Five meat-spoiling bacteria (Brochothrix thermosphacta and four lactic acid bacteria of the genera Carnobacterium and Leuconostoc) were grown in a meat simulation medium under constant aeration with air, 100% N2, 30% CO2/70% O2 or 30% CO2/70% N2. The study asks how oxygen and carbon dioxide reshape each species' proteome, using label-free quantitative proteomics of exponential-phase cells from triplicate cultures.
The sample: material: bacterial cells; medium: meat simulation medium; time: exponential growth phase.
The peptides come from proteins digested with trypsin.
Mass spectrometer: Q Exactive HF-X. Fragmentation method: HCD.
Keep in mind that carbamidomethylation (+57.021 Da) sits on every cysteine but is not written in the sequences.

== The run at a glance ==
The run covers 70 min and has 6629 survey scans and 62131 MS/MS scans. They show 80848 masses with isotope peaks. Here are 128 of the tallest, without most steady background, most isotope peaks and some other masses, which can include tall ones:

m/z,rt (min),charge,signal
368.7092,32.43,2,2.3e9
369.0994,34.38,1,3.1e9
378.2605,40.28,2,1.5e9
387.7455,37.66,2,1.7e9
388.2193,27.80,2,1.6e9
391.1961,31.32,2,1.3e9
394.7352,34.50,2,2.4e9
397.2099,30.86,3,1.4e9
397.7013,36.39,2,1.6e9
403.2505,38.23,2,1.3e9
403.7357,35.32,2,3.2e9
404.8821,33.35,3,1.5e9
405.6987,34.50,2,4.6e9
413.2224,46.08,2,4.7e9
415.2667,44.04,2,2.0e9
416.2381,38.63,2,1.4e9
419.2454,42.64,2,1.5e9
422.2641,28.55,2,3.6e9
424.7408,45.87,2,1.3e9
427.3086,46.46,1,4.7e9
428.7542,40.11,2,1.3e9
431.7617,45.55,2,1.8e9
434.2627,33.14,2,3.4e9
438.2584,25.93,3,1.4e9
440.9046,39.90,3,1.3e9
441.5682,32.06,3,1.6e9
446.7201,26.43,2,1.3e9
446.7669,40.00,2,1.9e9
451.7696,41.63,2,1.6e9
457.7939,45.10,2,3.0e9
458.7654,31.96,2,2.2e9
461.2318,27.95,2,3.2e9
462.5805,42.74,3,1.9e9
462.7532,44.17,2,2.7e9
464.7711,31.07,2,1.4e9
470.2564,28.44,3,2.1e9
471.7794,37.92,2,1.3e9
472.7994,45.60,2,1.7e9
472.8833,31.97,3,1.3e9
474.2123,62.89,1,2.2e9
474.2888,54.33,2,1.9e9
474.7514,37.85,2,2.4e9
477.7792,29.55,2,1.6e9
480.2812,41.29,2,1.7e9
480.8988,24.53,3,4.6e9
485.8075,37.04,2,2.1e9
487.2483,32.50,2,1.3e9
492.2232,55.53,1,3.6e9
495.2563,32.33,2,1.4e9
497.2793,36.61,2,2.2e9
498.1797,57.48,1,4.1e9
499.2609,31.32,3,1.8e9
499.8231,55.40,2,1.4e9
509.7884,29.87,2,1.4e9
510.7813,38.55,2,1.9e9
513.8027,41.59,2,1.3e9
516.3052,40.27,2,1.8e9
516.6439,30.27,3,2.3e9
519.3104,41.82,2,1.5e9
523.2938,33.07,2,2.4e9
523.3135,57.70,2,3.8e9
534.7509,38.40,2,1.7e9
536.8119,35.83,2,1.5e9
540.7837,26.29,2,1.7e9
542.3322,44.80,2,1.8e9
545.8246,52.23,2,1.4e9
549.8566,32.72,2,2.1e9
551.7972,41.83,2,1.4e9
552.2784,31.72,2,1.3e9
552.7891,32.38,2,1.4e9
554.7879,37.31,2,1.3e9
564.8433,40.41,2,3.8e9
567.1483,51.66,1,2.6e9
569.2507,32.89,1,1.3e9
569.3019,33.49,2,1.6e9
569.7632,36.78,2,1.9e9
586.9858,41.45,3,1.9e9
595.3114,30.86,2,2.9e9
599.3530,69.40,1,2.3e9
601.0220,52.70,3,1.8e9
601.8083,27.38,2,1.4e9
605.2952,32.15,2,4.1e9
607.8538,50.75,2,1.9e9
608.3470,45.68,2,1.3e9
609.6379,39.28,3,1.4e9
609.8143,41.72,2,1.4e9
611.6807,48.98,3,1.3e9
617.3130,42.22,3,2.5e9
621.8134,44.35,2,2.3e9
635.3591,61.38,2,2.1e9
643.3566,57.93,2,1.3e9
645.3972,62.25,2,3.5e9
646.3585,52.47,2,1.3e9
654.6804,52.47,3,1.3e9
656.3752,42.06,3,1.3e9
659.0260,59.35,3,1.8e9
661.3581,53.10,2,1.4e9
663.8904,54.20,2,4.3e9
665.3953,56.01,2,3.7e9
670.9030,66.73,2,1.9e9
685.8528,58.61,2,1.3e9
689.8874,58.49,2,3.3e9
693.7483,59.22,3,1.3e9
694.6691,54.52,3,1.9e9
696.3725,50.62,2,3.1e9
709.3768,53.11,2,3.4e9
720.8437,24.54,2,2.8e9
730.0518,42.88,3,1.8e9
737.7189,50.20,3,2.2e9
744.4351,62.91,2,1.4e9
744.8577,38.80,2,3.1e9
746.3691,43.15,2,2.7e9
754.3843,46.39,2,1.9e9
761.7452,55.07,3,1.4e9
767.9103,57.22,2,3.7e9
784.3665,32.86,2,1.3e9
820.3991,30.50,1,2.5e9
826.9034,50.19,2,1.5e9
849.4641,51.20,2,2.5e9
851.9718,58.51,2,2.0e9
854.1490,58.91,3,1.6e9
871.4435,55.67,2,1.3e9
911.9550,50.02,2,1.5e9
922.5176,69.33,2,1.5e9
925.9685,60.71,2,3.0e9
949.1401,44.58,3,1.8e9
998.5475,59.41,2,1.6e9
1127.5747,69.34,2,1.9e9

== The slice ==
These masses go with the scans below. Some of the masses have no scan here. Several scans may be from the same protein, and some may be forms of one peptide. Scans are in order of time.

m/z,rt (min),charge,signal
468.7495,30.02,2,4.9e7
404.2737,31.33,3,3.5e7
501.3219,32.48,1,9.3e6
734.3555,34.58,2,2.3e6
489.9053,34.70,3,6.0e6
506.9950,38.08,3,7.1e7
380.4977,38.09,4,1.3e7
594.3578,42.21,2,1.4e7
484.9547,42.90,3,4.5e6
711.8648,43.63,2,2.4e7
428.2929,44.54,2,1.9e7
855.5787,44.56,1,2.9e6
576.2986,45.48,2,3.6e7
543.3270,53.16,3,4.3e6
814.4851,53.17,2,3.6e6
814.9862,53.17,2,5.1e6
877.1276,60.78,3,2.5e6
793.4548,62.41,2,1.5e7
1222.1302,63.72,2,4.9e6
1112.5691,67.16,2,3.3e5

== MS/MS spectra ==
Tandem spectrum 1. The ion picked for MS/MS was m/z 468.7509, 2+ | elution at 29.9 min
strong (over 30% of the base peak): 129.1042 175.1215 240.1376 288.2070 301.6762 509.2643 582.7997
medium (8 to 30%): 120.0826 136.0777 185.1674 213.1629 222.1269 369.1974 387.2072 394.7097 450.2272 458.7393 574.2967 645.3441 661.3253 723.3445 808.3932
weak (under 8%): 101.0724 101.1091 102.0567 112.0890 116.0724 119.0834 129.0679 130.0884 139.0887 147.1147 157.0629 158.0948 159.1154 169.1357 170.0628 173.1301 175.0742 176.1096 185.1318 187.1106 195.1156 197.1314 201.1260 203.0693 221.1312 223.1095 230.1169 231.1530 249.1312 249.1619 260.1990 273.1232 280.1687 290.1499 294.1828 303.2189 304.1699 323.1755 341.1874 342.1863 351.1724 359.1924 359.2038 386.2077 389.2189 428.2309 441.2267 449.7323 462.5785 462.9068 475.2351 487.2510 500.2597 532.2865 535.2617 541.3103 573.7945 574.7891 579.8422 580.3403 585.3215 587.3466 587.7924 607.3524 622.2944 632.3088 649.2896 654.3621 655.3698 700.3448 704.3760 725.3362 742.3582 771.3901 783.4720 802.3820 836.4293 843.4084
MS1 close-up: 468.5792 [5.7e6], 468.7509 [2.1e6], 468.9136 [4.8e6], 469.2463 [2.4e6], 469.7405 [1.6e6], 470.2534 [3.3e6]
Peak assignments: a1 = 101.1091; immonium E = 102.0567; immonium R-NH3 = 112.0890; immonium F = 120.0826; y1-NH3 = 158.0948; y1 = 175.1215; y2 = 288.2070; y3-NH3 = 386.2077; b3-H2O = 387.2072; b5 = 649.2896; y5 = 661.3253; y6 = 808.3932
Putative IDs:
- KFEEDIR - 0.95
From: GTPase Der (der, A0AAW9K6Y2)

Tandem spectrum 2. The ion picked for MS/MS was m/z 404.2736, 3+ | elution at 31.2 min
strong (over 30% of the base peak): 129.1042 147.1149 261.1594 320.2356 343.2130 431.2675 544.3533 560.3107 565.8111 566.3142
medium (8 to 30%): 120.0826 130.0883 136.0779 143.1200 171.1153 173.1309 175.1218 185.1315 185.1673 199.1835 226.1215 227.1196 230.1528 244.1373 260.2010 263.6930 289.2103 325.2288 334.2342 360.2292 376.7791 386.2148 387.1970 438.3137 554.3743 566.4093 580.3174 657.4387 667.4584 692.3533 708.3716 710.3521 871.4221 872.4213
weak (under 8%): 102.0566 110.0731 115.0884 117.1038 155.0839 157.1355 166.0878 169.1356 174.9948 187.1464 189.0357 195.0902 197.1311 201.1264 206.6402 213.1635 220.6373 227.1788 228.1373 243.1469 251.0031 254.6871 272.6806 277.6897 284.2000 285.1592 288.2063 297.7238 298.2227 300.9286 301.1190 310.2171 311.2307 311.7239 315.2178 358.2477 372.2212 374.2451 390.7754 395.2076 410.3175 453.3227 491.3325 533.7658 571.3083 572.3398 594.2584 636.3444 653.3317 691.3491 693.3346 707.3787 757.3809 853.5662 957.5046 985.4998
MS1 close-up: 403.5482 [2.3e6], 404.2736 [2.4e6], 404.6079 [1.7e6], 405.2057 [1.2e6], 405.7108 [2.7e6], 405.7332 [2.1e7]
Peak assignments: y1-H2O = 129.1042; y1-NH3 = 130.0883; y1 = 147.1149; b3-NH3^2 = 171.1153; b2 = 230.1528; y2-H2O = 243.1469; y2 = 261.1594; y5^2 = 272.6806; b5^2 = 277.6897; int(LAV) = 284.2000; int(AVN) = 285.1592; int(PVL) = 310.2171; b6-H2O^2 = 325.2288; b6^2 = 334.2342; b3 = 358.2477; y3 = 360.2292; b7^2 = 390.7754; y4 = 431.2675; int(KPVL) = 438.3137; int(KKPV) = 453.3227; y9^2 = 491.3325; y5 = 544.3533; b5 = 554.3743; y6 = 657.4387; b6 = 667.4584; y8 = 853.5662
Putative IDs:
- TKKPVLLAVNK - 0.99
From: GTPase Der (der, A0AAW9K6Y2)

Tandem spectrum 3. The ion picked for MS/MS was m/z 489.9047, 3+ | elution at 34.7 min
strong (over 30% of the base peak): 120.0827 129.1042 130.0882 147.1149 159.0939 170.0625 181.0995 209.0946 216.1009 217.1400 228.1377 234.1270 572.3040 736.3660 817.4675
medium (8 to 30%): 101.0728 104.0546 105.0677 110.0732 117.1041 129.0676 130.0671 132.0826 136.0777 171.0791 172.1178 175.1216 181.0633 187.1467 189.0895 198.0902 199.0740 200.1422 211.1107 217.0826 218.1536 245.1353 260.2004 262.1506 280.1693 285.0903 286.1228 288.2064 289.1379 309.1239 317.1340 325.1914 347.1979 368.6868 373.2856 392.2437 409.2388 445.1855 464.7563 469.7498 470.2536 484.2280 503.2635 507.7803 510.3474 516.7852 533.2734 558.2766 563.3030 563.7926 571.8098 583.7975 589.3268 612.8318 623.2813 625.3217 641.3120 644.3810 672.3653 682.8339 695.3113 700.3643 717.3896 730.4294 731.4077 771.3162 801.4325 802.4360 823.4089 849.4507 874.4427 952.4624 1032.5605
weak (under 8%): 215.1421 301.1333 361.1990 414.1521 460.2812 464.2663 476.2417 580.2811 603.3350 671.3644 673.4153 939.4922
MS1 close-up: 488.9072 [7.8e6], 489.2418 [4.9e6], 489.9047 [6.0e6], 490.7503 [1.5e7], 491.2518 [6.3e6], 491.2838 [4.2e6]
Peak assignments: immonium M = 104.0546; y1-H2O = 129.1042; y1-NH3 = 130.0882; y1 = 147.1149; immonium W = 159.0939; y3-H2O^2 = 181.0995; y3-H2O = 361.1990; precursor-NH3^3 = 484.2280; y9^2 = 533.2734; y5 = 580.2811; y10^2 = 583.7975; y11^2 = 641.3120; y6 = 695.3113; y7 = 823.4089
Putative IDs:
- WDTLEKDNSTMK - 0.99
From: GTPase Der (der, A0AAW9K6Y2)

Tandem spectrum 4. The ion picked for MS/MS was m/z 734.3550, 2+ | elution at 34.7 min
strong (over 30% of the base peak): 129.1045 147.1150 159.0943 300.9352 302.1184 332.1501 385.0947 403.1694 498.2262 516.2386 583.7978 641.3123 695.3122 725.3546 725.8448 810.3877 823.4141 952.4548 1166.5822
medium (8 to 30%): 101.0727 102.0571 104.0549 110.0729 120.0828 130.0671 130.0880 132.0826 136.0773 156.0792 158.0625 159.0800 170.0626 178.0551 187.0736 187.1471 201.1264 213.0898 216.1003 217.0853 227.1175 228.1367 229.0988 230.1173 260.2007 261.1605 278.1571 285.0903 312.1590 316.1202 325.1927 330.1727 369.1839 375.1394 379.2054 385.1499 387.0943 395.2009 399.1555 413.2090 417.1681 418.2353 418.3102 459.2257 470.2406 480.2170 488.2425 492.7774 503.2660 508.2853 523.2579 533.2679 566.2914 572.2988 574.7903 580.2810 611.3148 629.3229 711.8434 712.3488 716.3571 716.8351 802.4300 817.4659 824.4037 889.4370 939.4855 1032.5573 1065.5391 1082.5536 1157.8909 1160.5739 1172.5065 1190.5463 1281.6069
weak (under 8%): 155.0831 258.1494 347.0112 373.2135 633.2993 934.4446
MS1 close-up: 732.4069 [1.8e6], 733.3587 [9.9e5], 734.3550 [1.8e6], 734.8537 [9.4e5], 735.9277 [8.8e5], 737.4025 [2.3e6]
Same neutral mass as scan 3, at another charge and at about the same time. The peaks in common include that scan's y1, y5, y6, y7, y9^2, y10^2 and y11^2.
Peak assignments: immonium E = 102.0571; immonium M = 104.0549; y1-H2O = 129.1045; y1-NH3 = 130.0880; y1 = 147.1150; immonium W = 159.0943; y2 = 278.1571; b2 = 302.1184; int(DTL-H2O) = 312.1590; int(DTL) = 330.1727; y3 = 379.2054; b3 = 403.1694; y9^2 = 533.2679; y10-H2O^2 = 574.7903; y5 = 580.2810; y10^2 = 583.7978; y11^2 = 641.3123; y6 = 695.3122; precursor-H2O^2 = 725.3546; precursor-NH3^2 = 725.8448; y7 = 823.4141; y8-H2O = 934.4446; y8 = 952.4548; y9 = 1065.5391; y10 = 1166.5822; b10 = 1190.5463; y11 = 1281.6069
Putative IDs:
- WDTLEKDNSTMK - 0.99
From: GTPase Der (der, A0AAW9K6Y2)

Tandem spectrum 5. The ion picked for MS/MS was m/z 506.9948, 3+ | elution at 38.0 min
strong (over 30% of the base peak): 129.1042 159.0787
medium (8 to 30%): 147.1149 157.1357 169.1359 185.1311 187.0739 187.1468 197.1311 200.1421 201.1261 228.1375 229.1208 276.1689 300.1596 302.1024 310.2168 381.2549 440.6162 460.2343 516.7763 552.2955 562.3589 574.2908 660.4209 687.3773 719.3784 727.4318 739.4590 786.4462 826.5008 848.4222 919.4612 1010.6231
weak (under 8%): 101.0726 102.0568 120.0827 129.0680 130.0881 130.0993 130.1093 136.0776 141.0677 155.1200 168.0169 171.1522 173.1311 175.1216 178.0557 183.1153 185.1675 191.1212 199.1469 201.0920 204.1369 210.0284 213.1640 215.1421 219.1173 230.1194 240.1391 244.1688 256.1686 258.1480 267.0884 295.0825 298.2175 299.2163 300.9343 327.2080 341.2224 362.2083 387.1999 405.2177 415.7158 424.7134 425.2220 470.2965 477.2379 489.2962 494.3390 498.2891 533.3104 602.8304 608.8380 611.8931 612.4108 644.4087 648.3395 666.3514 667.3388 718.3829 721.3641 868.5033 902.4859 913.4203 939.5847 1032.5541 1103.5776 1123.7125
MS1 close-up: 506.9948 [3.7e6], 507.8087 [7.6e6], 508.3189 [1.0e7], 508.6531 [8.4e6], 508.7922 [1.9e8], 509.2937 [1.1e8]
Peak assignments: y1-H2O = 129.1042; y1-NH3 = 130.0881; y1-H2O M+1 = 130.1093; y1 = 147.1149; b2-NH3 = 183.1153; b2 = 200.1421; y2 = 204.1369; y13^3 = 440.6162; y9^2 = 470.2965; b10-H2O^2 = 494.3390; y11^2 = 562.3589; y12^2 = 611.8931; y13^2 = 660.4209; y7 = 727.4318; y8 = 826.5008; y9 = 939.5847; y10 = 1010.6231; y11 = 1123.7125
Putative IDs:
- AKPVIAIVGRPNVGK - 0.99
From: GTPase Der (der, A0AAW9K6Y2)
Probable co-eluting peptide: DADIAIAEADKETR [z=3] - y1 = 175.1216; b2 = 187.0739; y2 = 276.1689; b3 = 302.1024; y3 = 405.2177; y4 = 533.3104; y5 = 648.3395; y6 = 719.3784; y7 = 848.4222; y8 = 919.4612; y10 = 1103.5776

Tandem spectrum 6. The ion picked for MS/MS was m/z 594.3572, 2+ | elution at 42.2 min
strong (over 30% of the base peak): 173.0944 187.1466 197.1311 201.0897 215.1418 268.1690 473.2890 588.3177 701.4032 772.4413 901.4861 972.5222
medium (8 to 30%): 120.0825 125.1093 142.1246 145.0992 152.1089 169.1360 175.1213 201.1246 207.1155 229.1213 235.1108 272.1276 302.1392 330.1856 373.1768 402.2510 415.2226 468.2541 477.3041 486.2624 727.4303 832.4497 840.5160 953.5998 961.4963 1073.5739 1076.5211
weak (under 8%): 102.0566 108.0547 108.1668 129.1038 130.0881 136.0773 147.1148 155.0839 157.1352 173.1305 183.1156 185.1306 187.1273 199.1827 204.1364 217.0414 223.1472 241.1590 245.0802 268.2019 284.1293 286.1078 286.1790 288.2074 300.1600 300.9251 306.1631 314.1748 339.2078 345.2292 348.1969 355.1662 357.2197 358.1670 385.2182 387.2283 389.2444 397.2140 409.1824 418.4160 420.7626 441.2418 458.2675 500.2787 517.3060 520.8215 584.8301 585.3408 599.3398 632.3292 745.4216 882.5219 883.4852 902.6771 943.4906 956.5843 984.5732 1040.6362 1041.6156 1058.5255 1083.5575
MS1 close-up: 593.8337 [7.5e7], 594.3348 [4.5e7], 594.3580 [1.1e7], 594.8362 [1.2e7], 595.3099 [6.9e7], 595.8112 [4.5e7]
Peak assignments: immonium F = 120.0825; y1-H2O = 129.1038; y1-NH3 = 130.0881; y1 = 147.1148; y2 = 204.1364; a2 = 207.1155; b2 = 235.1108; y3-NH3 = 286.1790; b3-H2O = 330.1856; b3 = 348.1969; y8^2 = 420.7626; y9^2 = 477.3041; y10^2 = 520.8215; y7 = 727.4303; y8 = 840.5160; y9 = 953.5998; a9 = 956.5843; b9 = 984.5732; y10 = 1040.6362
Putative IDs:
- FSLIGRPNVGK - 0.85
From: GTPase Der (der, A0AAW9K6Y2)
Probable co-eluting peptide: LTAEAIDAGGIR [z=2] - y1 = 175.1213; b2 = 215.1418; y2 = 288.2074; y3 = 345.2292; y4 = 402.2510; b4 = 415.2226; y5 = 473.2890; b5 = 486.2624; y6 = 588.3177; y7 = 701.4032; y8 = 772.4413; y9 = 901.4861; y10 = 972.5222; y11 = 1073.5739

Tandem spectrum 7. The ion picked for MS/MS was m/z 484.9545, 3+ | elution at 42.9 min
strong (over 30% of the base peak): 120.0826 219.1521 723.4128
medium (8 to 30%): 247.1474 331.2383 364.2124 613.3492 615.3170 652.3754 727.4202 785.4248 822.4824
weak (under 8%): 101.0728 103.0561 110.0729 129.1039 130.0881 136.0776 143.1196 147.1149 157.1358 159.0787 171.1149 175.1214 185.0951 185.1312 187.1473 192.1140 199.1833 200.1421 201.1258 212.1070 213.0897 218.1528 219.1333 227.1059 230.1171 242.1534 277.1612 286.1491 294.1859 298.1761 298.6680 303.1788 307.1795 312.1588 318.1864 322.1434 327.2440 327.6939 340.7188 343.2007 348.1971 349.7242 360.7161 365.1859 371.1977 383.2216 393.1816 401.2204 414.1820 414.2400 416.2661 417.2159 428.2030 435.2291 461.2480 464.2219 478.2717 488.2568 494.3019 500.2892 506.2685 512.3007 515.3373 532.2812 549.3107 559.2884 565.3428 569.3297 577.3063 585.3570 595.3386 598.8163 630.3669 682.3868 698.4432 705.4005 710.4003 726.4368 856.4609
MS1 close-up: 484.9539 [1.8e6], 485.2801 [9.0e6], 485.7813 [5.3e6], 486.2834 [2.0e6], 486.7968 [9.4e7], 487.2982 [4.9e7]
Peak assignments: a1 = 101.0728; y1 = 175.1214; b5-H2O^2 = 298.1761; b5-NH3^2 = 298.6680; y2 = 303.1788; b5^2 = 307.1795; y6^2 = 364.2124; y3 = 416.2661; b8-NH3^2 = 461.2480; b4 = 512.3007; y4 = 515.3373; a5 = 585.3570; b5-H2O = 595.3386; b5 = 613.3492; y5 = 630.3669; a6 = 698.4432; y6-NH3 = 710.4003; b6 = 726.4368; y6 = 727.4202
Putative IDs:
- QRLNTLPDVIQR - 0.99
From: GTPase Der (der, A0AAW9K6Y2)
Probable co-eluting peptide: LAGIDVPER [z=2] - b2 = 185.1312; b3 = 242.1534; y3 = 401.2204; y4 = 500.2892; y5 = 615.3170; y7 = 785.4248; y8 = 856.4609

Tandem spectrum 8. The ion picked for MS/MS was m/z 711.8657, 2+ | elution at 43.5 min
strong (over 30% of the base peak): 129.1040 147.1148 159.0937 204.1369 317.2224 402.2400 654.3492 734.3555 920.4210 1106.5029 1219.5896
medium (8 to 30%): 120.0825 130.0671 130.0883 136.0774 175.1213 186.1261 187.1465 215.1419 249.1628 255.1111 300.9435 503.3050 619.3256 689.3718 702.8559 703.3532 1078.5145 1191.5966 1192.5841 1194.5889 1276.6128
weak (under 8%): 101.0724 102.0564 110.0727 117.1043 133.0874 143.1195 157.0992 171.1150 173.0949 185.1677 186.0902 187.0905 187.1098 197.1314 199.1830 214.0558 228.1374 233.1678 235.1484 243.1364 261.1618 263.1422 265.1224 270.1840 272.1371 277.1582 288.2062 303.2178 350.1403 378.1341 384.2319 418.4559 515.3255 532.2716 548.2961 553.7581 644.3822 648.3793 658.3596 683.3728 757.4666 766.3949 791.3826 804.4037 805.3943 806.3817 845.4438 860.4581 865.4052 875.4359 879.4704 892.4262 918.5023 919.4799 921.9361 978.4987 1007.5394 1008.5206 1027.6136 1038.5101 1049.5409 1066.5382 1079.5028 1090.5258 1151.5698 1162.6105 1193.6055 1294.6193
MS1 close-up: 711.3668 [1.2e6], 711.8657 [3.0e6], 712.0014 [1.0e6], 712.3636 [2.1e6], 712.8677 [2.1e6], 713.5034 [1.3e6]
Peak assignments: immonium E = 102.0564; y1-H2O = 129.1040; y1-NH3 = 130.0883; immonium Y = 136.0774; int(LG-CO) = 143.1195; y1 = 147.1148; immonium W = 159.0937; int(LG) = 171.1150; y2-H2O = 186.1261; y2-NH3 = 187.1098; y2 = 204.1369; int(IY-CO) = 249.1628; b2-NH3 = 255.1111; b2 = 272.1371; int(IY) = 277.1582; y3 = 317.2224; int(YAD) = 350.1403; y4 = 503.3050; b4 = 548.2961; b9^2 = 553.7581; b5 = 619.3256; y11^2 = 654.3492; y6 = 689.3718; precursor-H2O^2 = 702.8559; precursor-NH3^2 = 703.3532; b6 = 734.3555; b7 = 791.3826; y7 = 804.4037; y8 = 875.4359; a8 = 892.4262; b8 = 920.4210; y9 = 1038.5101; a9 = 1078.5145; b9 = 1106.5029; a10 = 1191.5966; b10 = 1219.5896; b11 = 1276.6128
Putative IDs:
- DRIYADGEWLGK - 0.99
From: GTPase Der (der, A0AAW9K6Y2)

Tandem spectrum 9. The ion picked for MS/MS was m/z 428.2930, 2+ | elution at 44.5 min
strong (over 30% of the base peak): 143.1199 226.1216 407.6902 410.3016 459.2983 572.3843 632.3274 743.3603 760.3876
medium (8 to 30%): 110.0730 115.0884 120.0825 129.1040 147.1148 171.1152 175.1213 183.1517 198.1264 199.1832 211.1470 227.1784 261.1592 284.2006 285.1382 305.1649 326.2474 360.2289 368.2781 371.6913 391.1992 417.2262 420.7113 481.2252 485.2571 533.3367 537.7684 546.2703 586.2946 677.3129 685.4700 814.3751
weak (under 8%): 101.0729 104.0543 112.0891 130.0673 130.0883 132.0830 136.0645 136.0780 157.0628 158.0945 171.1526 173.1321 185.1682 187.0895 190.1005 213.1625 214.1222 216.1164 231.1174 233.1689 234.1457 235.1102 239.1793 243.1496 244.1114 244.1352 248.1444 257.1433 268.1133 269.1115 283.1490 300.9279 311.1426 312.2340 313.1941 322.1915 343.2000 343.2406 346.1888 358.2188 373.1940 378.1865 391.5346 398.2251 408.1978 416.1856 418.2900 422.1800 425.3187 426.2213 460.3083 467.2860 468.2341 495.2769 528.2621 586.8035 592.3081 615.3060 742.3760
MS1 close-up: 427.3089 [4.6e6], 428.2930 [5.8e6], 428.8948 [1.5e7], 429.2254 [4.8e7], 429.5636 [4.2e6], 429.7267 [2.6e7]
Peak assignments: y1-H2O = 129.1040; y1-NH3 = 130.0883; a2 = 143.1199; y1 = 147.1148; b2 = 171.1152; y2-H2O = 243.1496; y2-NH3 = 244.1352; y2 = 261.1592; b3 = 284.2006; int(IVV) = 312.2340; int(IIV) = 326.2474; y3-NH3 = 343.2000; y6^2 = 343.2406; y3 = 360.2289; int(IIVV) = 425.3187; y4 = 459.2983; y5 = 572.3843; y6 = 685.4700
Putative IDs:
- GIIIVVNK - 0.99
From: GTPase Der (der, A0AAW9K6Y2)
Probable co-eluting peptide: IPIFHMEAGNR [z=3] - y1 = 175.1213; b2 = 211.1470; y3 = 346.1888; y4 = 417.2262; y5 = 546.2703; y6 = 677.3129; y7 = 814.3751

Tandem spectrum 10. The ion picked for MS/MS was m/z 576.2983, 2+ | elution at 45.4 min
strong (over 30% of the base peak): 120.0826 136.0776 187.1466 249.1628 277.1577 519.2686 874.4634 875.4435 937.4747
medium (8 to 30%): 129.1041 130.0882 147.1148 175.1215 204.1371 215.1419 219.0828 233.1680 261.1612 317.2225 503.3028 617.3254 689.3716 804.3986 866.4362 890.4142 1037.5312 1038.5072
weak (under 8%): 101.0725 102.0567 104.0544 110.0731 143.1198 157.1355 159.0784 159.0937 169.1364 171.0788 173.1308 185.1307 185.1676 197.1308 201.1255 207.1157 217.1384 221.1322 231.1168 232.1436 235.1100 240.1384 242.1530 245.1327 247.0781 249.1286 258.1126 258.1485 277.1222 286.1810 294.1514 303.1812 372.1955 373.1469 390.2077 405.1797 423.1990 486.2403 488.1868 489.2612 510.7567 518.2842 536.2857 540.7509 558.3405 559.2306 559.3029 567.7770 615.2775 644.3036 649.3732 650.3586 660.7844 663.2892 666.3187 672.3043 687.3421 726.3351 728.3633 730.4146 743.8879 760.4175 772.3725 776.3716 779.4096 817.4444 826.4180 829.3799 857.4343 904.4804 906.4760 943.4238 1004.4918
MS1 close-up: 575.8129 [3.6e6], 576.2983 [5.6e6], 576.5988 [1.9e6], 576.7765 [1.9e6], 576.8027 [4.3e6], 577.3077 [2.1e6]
Against scan 8, the neutral mass is about 271.13 Da lighter. Recurring here: scan 8's y1, y2, y3, y4, y6, y7, y8 and y9. Shifted by that mass: that scan's b4 to 277.1577 (b2 here).
Peak assignments: immonium E = 102.0567; y1-H2O = 129.1041; y1-NH3 = 130.0882; immonium Y = 136.0776; y1 = 147.1148; immonium W = 159.0937; y2 = 204.1371; a2 = 249.1628; b2 = 277.1577; y3 = 317.2225; int(GEWL) = 486.2403; int(DGEW) = 488.1868; y4 = 503.3028; y6 = 689.3716; y7 = 804.3986; y8-H2O = 857.4343; y8 = 875.4435; y9 = 1038.5072
Putative IDs:
- IYADGEWLGK - 0.99
From: GTPase Der (der, A0AAW9K6Y2)
Probable co-eluting peptide: EFLEEHNYFEEGGK [z=3] - y3 = 261.1612; b2 = 277.1222; b3 = 390.2077; y6 = 666.3187; y7 = 829.3799; y8 = 943.4238

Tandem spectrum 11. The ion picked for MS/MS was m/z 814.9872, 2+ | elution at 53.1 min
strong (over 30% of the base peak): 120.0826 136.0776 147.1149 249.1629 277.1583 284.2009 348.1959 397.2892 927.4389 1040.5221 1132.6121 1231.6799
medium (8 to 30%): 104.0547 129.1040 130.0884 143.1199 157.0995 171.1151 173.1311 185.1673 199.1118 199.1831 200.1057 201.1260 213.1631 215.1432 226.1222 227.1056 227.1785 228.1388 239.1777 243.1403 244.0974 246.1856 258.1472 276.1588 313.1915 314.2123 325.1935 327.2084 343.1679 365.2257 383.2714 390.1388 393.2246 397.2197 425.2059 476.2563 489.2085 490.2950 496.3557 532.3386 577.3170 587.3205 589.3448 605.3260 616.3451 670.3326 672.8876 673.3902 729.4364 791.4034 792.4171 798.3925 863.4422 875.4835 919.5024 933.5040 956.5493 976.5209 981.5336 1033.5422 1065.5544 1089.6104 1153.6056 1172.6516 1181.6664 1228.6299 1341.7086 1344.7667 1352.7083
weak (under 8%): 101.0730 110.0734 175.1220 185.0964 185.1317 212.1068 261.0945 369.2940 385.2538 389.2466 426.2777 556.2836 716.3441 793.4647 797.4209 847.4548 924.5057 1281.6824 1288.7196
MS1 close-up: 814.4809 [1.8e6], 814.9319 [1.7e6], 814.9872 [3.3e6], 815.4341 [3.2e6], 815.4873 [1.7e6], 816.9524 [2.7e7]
Peak assignments: y1-H2O = 129.1040; y1-NH3 = 130.0884; a2 = 143.1199; y1 = 147.1149; b2 = 171.1151; y2-H2O = 258.1472; y2 = 276.1588; b3 = 284.2009; int(VVN) = 313.1915; y3 = 389.2466; b4 = 397.2892; int(IVVN) = 426.2777; y4 = 490.2950; b5 = 496.3557; y5 = 605.3260; y10^2 = 616.3451; y11^2 = 672.8876; y11^2 M+1 = 673.3902; y12^2 = 729.4364; y6 = 791.4034; y7 = 919.5024; y8 = 1033.5422; y9 = 1132.6121; y10 = 1231.6799; y11 = 1344.7667
Putative IDs:
- GIIIVVNKWDTLEK with an M+1 precursor - 0.99
From: GTPase Der (der, A0AAW9K6Y2)

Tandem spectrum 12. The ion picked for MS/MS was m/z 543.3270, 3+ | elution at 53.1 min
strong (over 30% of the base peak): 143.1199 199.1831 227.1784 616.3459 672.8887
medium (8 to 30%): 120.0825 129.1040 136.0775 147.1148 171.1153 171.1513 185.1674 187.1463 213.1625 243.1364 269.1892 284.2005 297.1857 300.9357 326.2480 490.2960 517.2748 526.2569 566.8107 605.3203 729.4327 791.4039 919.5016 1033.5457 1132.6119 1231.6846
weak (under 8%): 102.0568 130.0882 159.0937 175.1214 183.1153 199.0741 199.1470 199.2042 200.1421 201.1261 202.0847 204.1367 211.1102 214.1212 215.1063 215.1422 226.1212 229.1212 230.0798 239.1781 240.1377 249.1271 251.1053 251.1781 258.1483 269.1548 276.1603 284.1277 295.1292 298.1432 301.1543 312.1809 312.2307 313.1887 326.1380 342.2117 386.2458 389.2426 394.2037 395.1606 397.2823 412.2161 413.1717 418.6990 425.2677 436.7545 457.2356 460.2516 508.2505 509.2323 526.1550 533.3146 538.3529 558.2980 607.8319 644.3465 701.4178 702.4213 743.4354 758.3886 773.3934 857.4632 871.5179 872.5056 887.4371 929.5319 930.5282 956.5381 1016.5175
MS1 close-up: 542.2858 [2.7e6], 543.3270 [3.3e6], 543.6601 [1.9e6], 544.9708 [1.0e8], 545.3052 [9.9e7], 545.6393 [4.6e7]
Against scan 9, this peptide measures about 772.39 Da heavier. Shared peaks include that scan's b2, b3 and y1. Shifted by that mass, divided by the ion's charge: scan 9's y2 to 1033.5457 (y8 here), y3 to 1132.6119 (y9 here), y4 to 1231.6846 (y10 here), y6^2 to 729.4327 (y12^2 here).
Peak assignments: immonium E = 102.0568; y1-H2O = 129.1040; y1-NH3 = 130.0882; a2 = 143.1199; y1 = 147.1148; immonium W = 159.0937; b2 = 171.1153; int(VV-CO) = 171.1513; int(IV-CO) = 185.1674; int(TL-CO) = 187.1463; int(VV) = 199.1470; int(II-CO) = 199.1831; int(IV) = 213.1625; int(VN) = 214.1212; int(TL) = 215.1422; int(II) = 227.1784; int(LE) = 243.1364; y2-H2O = 258.1483; y2 = 276.1603; b3 = 284.2005; int(IVV) = 312.2307; int(VVN) = 313.1887; int(IIV) = 326.2480; y3 = 389.2426; b4 = 397.2823; y7^2 = 460.2516; y4 = 490.2960; y8^2 = 517.2748; y9-NH3^2 = 558.2980; y9^2 = 566.8107; y5 = 605.3203; y10-NH3^2 = 607.8319; y10^2 = 616.3459; y11^2 = 672.8887; y12^2 = 729.4327; y6-H2O = 773.3934; y6 = 791.4039; y7 = 919.5016; y8-NH3 = 1016.5175; y8 = 1033.5457; y9 = 1132.6119; y10 = 1231.6846
Putative IDs:
- GIIIVVNKWDTLEK - 0.99
From: GTPase Der (der, A0AAW9K6Y2)

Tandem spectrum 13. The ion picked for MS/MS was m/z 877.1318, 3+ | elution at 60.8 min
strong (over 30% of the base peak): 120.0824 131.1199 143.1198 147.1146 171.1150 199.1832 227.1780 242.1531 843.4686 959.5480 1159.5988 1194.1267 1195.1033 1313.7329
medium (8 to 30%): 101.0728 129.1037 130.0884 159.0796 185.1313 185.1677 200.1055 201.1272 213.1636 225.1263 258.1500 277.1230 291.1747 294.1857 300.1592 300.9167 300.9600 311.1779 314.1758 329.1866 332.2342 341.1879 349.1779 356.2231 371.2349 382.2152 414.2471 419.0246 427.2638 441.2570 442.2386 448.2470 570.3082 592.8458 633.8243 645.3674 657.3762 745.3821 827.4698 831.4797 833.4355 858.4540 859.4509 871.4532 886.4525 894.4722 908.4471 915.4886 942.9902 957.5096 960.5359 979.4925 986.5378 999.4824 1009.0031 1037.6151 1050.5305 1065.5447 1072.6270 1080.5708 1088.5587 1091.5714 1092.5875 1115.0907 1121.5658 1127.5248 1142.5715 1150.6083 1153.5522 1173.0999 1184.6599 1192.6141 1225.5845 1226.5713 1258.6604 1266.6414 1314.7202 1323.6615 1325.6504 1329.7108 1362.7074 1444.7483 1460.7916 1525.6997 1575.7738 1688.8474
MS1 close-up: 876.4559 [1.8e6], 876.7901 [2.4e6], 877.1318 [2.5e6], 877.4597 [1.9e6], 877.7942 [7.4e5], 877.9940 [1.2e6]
Peak assignments: immonium Q = 101.0728; y1-H2O = 129.1037; y1-NH3 = 130.0884; y1 = 147.1146; b2-NH3 = 225.1263; b2 = 242.1531; int(SAV) = 258.1500; int(TPT) = 300.1592; b3-H2O = 311.1779; b3 = 329.1866; y3 = 332.2342; int(SAVL) = 371.2349; b4-H2O = 382.2152; int(VLND) = 442.2386; y6 = 645.3674; y8 = 843.4686; y17^2 = 894.4722; y9 = 957.5096; y19^2 = 1009.0031; y20^2 = 1065.5447; y10 = 1088.5587; y21^2 = 1115.0907; y11-NH3 = 1142.5715; y22^2 = 1150.6083; y11 = 1159.5988; b11 = 1184.6599; y23^2 = 1194.1267; y12 = 1258.6604; y13 = 1329.7108; y15 = 1575.7738; y16 = 1688.8474
Putative IDs:
- IQSAVLNDVIMDAVAMNPTPTDKGK with an M+1 precursor - 0.99
From: GTPase Der (der, A0AAW9K6Y2)

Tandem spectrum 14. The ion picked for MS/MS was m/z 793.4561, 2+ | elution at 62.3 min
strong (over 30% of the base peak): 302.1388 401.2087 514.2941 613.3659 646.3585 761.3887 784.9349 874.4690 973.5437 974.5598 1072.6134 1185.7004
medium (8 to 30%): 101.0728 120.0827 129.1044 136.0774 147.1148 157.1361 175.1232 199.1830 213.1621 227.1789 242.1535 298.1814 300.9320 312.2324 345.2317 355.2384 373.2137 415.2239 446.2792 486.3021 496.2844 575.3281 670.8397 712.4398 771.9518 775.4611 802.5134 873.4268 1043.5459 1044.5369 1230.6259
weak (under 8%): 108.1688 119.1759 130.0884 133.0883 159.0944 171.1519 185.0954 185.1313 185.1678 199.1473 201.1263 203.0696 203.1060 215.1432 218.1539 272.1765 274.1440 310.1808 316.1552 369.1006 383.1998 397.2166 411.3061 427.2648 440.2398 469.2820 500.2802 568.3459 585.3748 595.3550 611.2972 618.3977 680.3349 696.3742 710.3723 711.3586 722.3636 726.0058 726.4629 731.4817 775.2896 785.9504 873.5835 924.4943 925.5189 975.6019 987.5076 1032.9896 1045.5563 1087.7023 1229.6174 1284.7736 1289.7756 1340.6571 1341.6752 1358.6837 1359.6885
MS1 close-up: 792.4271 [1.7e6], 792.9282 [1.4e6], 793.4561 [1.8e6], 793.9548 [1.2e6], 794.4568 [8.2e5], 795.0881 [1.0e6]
Peak assignments: int(VV-CO) = 171.1519; y1 = 175.1232; int(VL-CO) = 185.1678; int(VV) = 199.1473; b2 = 203.0696; int(VL) = 213.1621; a3 = 274.1440; b3 = 302.1388; int(VVL) = 312.2324; y3 = 345.2317; a4 = 373.2137; b4-H2O = 383.1998; b4 = 401.2087; y4 = 446.2792; a5 = 486.3021; b5-H2O = 496.2844; b5 = 514.2941; y5 = 575.3281; b6-H2O = 595.3550; b6 = 613.3659; y6 = 646.3585; b7 = 712.4398; y7 = 761.3887; precursor-NH3^2 = 784.9349; y8 = 874.4690; y9 = 973.5437; y10 = 1072.6134; y11 = 1185.7004; y12 = 1284.7736
Putative IDs:
- SDVVLVVLDAETGIR - 0.99
From: GTPase Der (der, A0AAW9K6Y2)

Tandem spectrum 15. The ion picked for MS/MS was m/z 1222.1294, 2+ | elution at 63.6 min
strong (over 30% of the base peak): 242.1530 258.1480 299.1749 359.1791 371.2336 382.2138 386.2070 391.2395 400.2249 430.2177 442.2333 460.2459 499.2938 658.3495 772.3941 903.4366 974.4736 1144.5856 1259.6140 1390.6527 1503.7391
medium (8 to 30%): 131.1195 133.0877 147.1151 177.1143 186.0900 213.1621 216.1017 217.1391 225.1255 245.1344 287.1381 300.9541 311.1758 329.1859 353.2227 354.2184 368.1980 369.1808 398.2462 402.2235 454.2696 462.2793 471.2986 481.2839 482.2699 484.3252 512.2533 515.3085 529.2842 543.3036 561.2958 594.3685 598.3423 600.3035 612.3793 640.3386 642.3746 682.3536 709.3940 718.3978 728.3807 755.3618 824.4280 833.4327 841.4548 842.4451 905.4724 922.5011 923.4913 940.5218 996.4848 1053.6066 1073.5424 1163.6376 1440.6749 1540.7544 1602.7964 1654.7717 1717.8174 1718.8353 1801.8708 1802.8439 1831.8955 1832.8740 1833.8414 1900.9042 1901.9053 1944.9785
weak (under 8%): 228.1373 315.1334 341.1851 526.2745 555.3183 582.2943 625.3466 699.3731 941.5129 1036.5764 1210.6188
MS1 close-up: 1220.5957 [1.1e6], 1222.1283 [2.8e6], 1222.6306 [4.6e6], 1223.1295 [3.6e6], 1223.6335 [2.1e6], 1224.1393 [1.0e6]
Peak assignments: y1 = 147.1151; int(VL) = 213.1621; int(QS) = 216.1017; b2-NH3 = 225.1255; int(LN) = 228.1373; b2 = 242.1530; int(SAV) = 258.1480; int(QSA) = 287.1381; b3-H2O = 311.1758; b3 = 329.1859; int(SAVL) = 371.2336; b4-H2O = 382.2138; int(QSAV) = 386.2070; int(AVLN) = 398.2462; b4 = 400.2249; y4-H2O = 442.2333; y4 = 460.2459; a5 = 471.2986; b5-H2O = 481.2839; b5-NH3 = 482.2699; b5 = 499.2938; y5 = 561.2958; b6-H2O = 594.3685; b6 = 612.3793; y6-H2O = 640.3386; y6 = 658.3495; b7-NH3 = 709.3940; y7-NH3 = 755.3618; y7 = 772.3941; b8-NH3 = 824.4280; b8 = 841.4548; y8 = 903.4366; b9-NH3 = 923.4913; b9 = 940.5218; y9 = 974.4736; b10-NH3 = 1036.5764; b10 = 1053.6066; y10 = 1073.5424; y11 = 1144.5856; y12 = 1259.6140; y13 = 1390.6527; y14 = 1503.7391; y15 = 1602.7964; y17 = 1831.8955; y18 = 1944.9785
Putative IDs:
- IQSAVLNDVIMDAVAMNPTPTDK - 0.99
From: GTPase Der (der, A0AAW9K6Y2)
Probable co-eluting peptide: MINAIVFDVDDTLYDQQAPFK [z=2] - b2 = 245.1344; b3 = 359.1791; y3 = 391.2395; b4 = 430.2177; y4 = 462.2793; b5 = 543.3036; b6 = 642.3746; y6 = 718.3978; y10 = 1210.6188; y12 = 1440.6749; y14 = 1654.7717

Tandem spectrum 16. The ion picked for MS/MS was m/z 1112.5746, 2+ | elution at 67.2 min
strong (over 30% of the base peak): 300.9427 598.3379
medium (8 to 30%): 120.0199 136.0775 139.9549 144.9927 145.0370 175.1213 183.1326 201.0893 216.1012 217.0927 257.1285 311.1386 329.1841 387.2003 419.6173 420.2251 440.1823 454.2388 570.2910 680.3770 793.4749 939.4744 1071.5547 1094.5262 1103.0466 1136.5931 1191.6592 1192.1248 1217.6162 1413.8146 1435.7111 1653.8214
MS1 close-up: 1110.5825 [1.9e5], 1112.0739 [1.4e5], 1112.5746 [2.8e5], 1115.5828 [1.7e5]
Peak assignments: y1 = 175.1213; b2 = 257.1285; b3-NH3 = 311.1386; y4 = 420.2251; b4-NH3 = 440.1823; b5 = 570.2910; y6 = 680.3770; y7 = 793.4749; y17-H2O^2 = 939.4744; precursor-H2O^2 = 1103.0466; y11 = 1191.6592; y15 = 1653.8214
Putative IDs:
- QQAEIAM(ox)DEADVIIFITSGR with an M+1 precursor - 0.80
From: GTPase Der (der, A0AAW9K6Y2), if the peptide is right

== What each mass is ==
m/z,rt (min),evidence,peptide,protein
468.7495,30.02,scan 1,KFEEDIR,der
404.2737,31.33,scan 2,TKKPVLLAVNK,der
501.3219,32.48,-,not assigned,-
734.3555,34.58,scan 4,WDTLEKDNSTMK,der
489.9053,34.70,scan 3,WDTLEKDNSTMK,der
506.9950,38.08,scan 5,AKPVIAIVGRPNVGK,der
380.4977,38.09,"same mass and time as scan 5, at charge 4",AKPVIAIVGRPNVGK,der
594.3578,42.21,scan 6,FSLIGRPNVGK,der
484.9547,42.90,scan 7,QRLNTLPDVIQR,der
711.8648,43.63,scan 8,DRIYADGEWLGK,der
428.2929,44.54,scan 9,GIIIVVNK,der
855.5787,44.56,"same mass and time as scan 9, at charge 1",GIIIVVNK,der
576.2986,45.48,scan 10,IYADGEWLGK,der
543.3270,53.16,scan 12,GIIIVVNKWDTLEK,der
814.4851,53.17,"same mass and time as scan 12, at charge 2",GIIIVVNKWDTLEK,der
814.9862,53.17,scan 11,GIIIVVNKWDTLEK with an M+1 precursor,der
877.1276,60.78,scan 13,IQSAVLNDVIMDAVAMNPTPTDKGK with an M+1 precursor,der
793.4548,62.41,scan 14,SDVVLVVLDAETGIR,der
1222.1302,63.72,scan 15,IQSAVLNDVIMDAVAMNPTPTDK,der
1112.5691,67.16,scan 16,QQAEIAM(ox)DEADVIIFITSGR with an M+1 precursor (uncertain),"der, if the peptide is right"

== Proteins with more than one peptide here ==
- Scans 1, 2, 3, 4, 5, 6, 7, 8, 9, 10, 11, 12, 13, 14 and 15: 13 peptides of GTPase Der (der, A0AAW9K6Y2). These scans cover residues 2-16, 40-51, 110-120, 178-188, 259-273, 289-315, 335-346 and 355-379 of its 437 residues. Scan 16 may belong here too.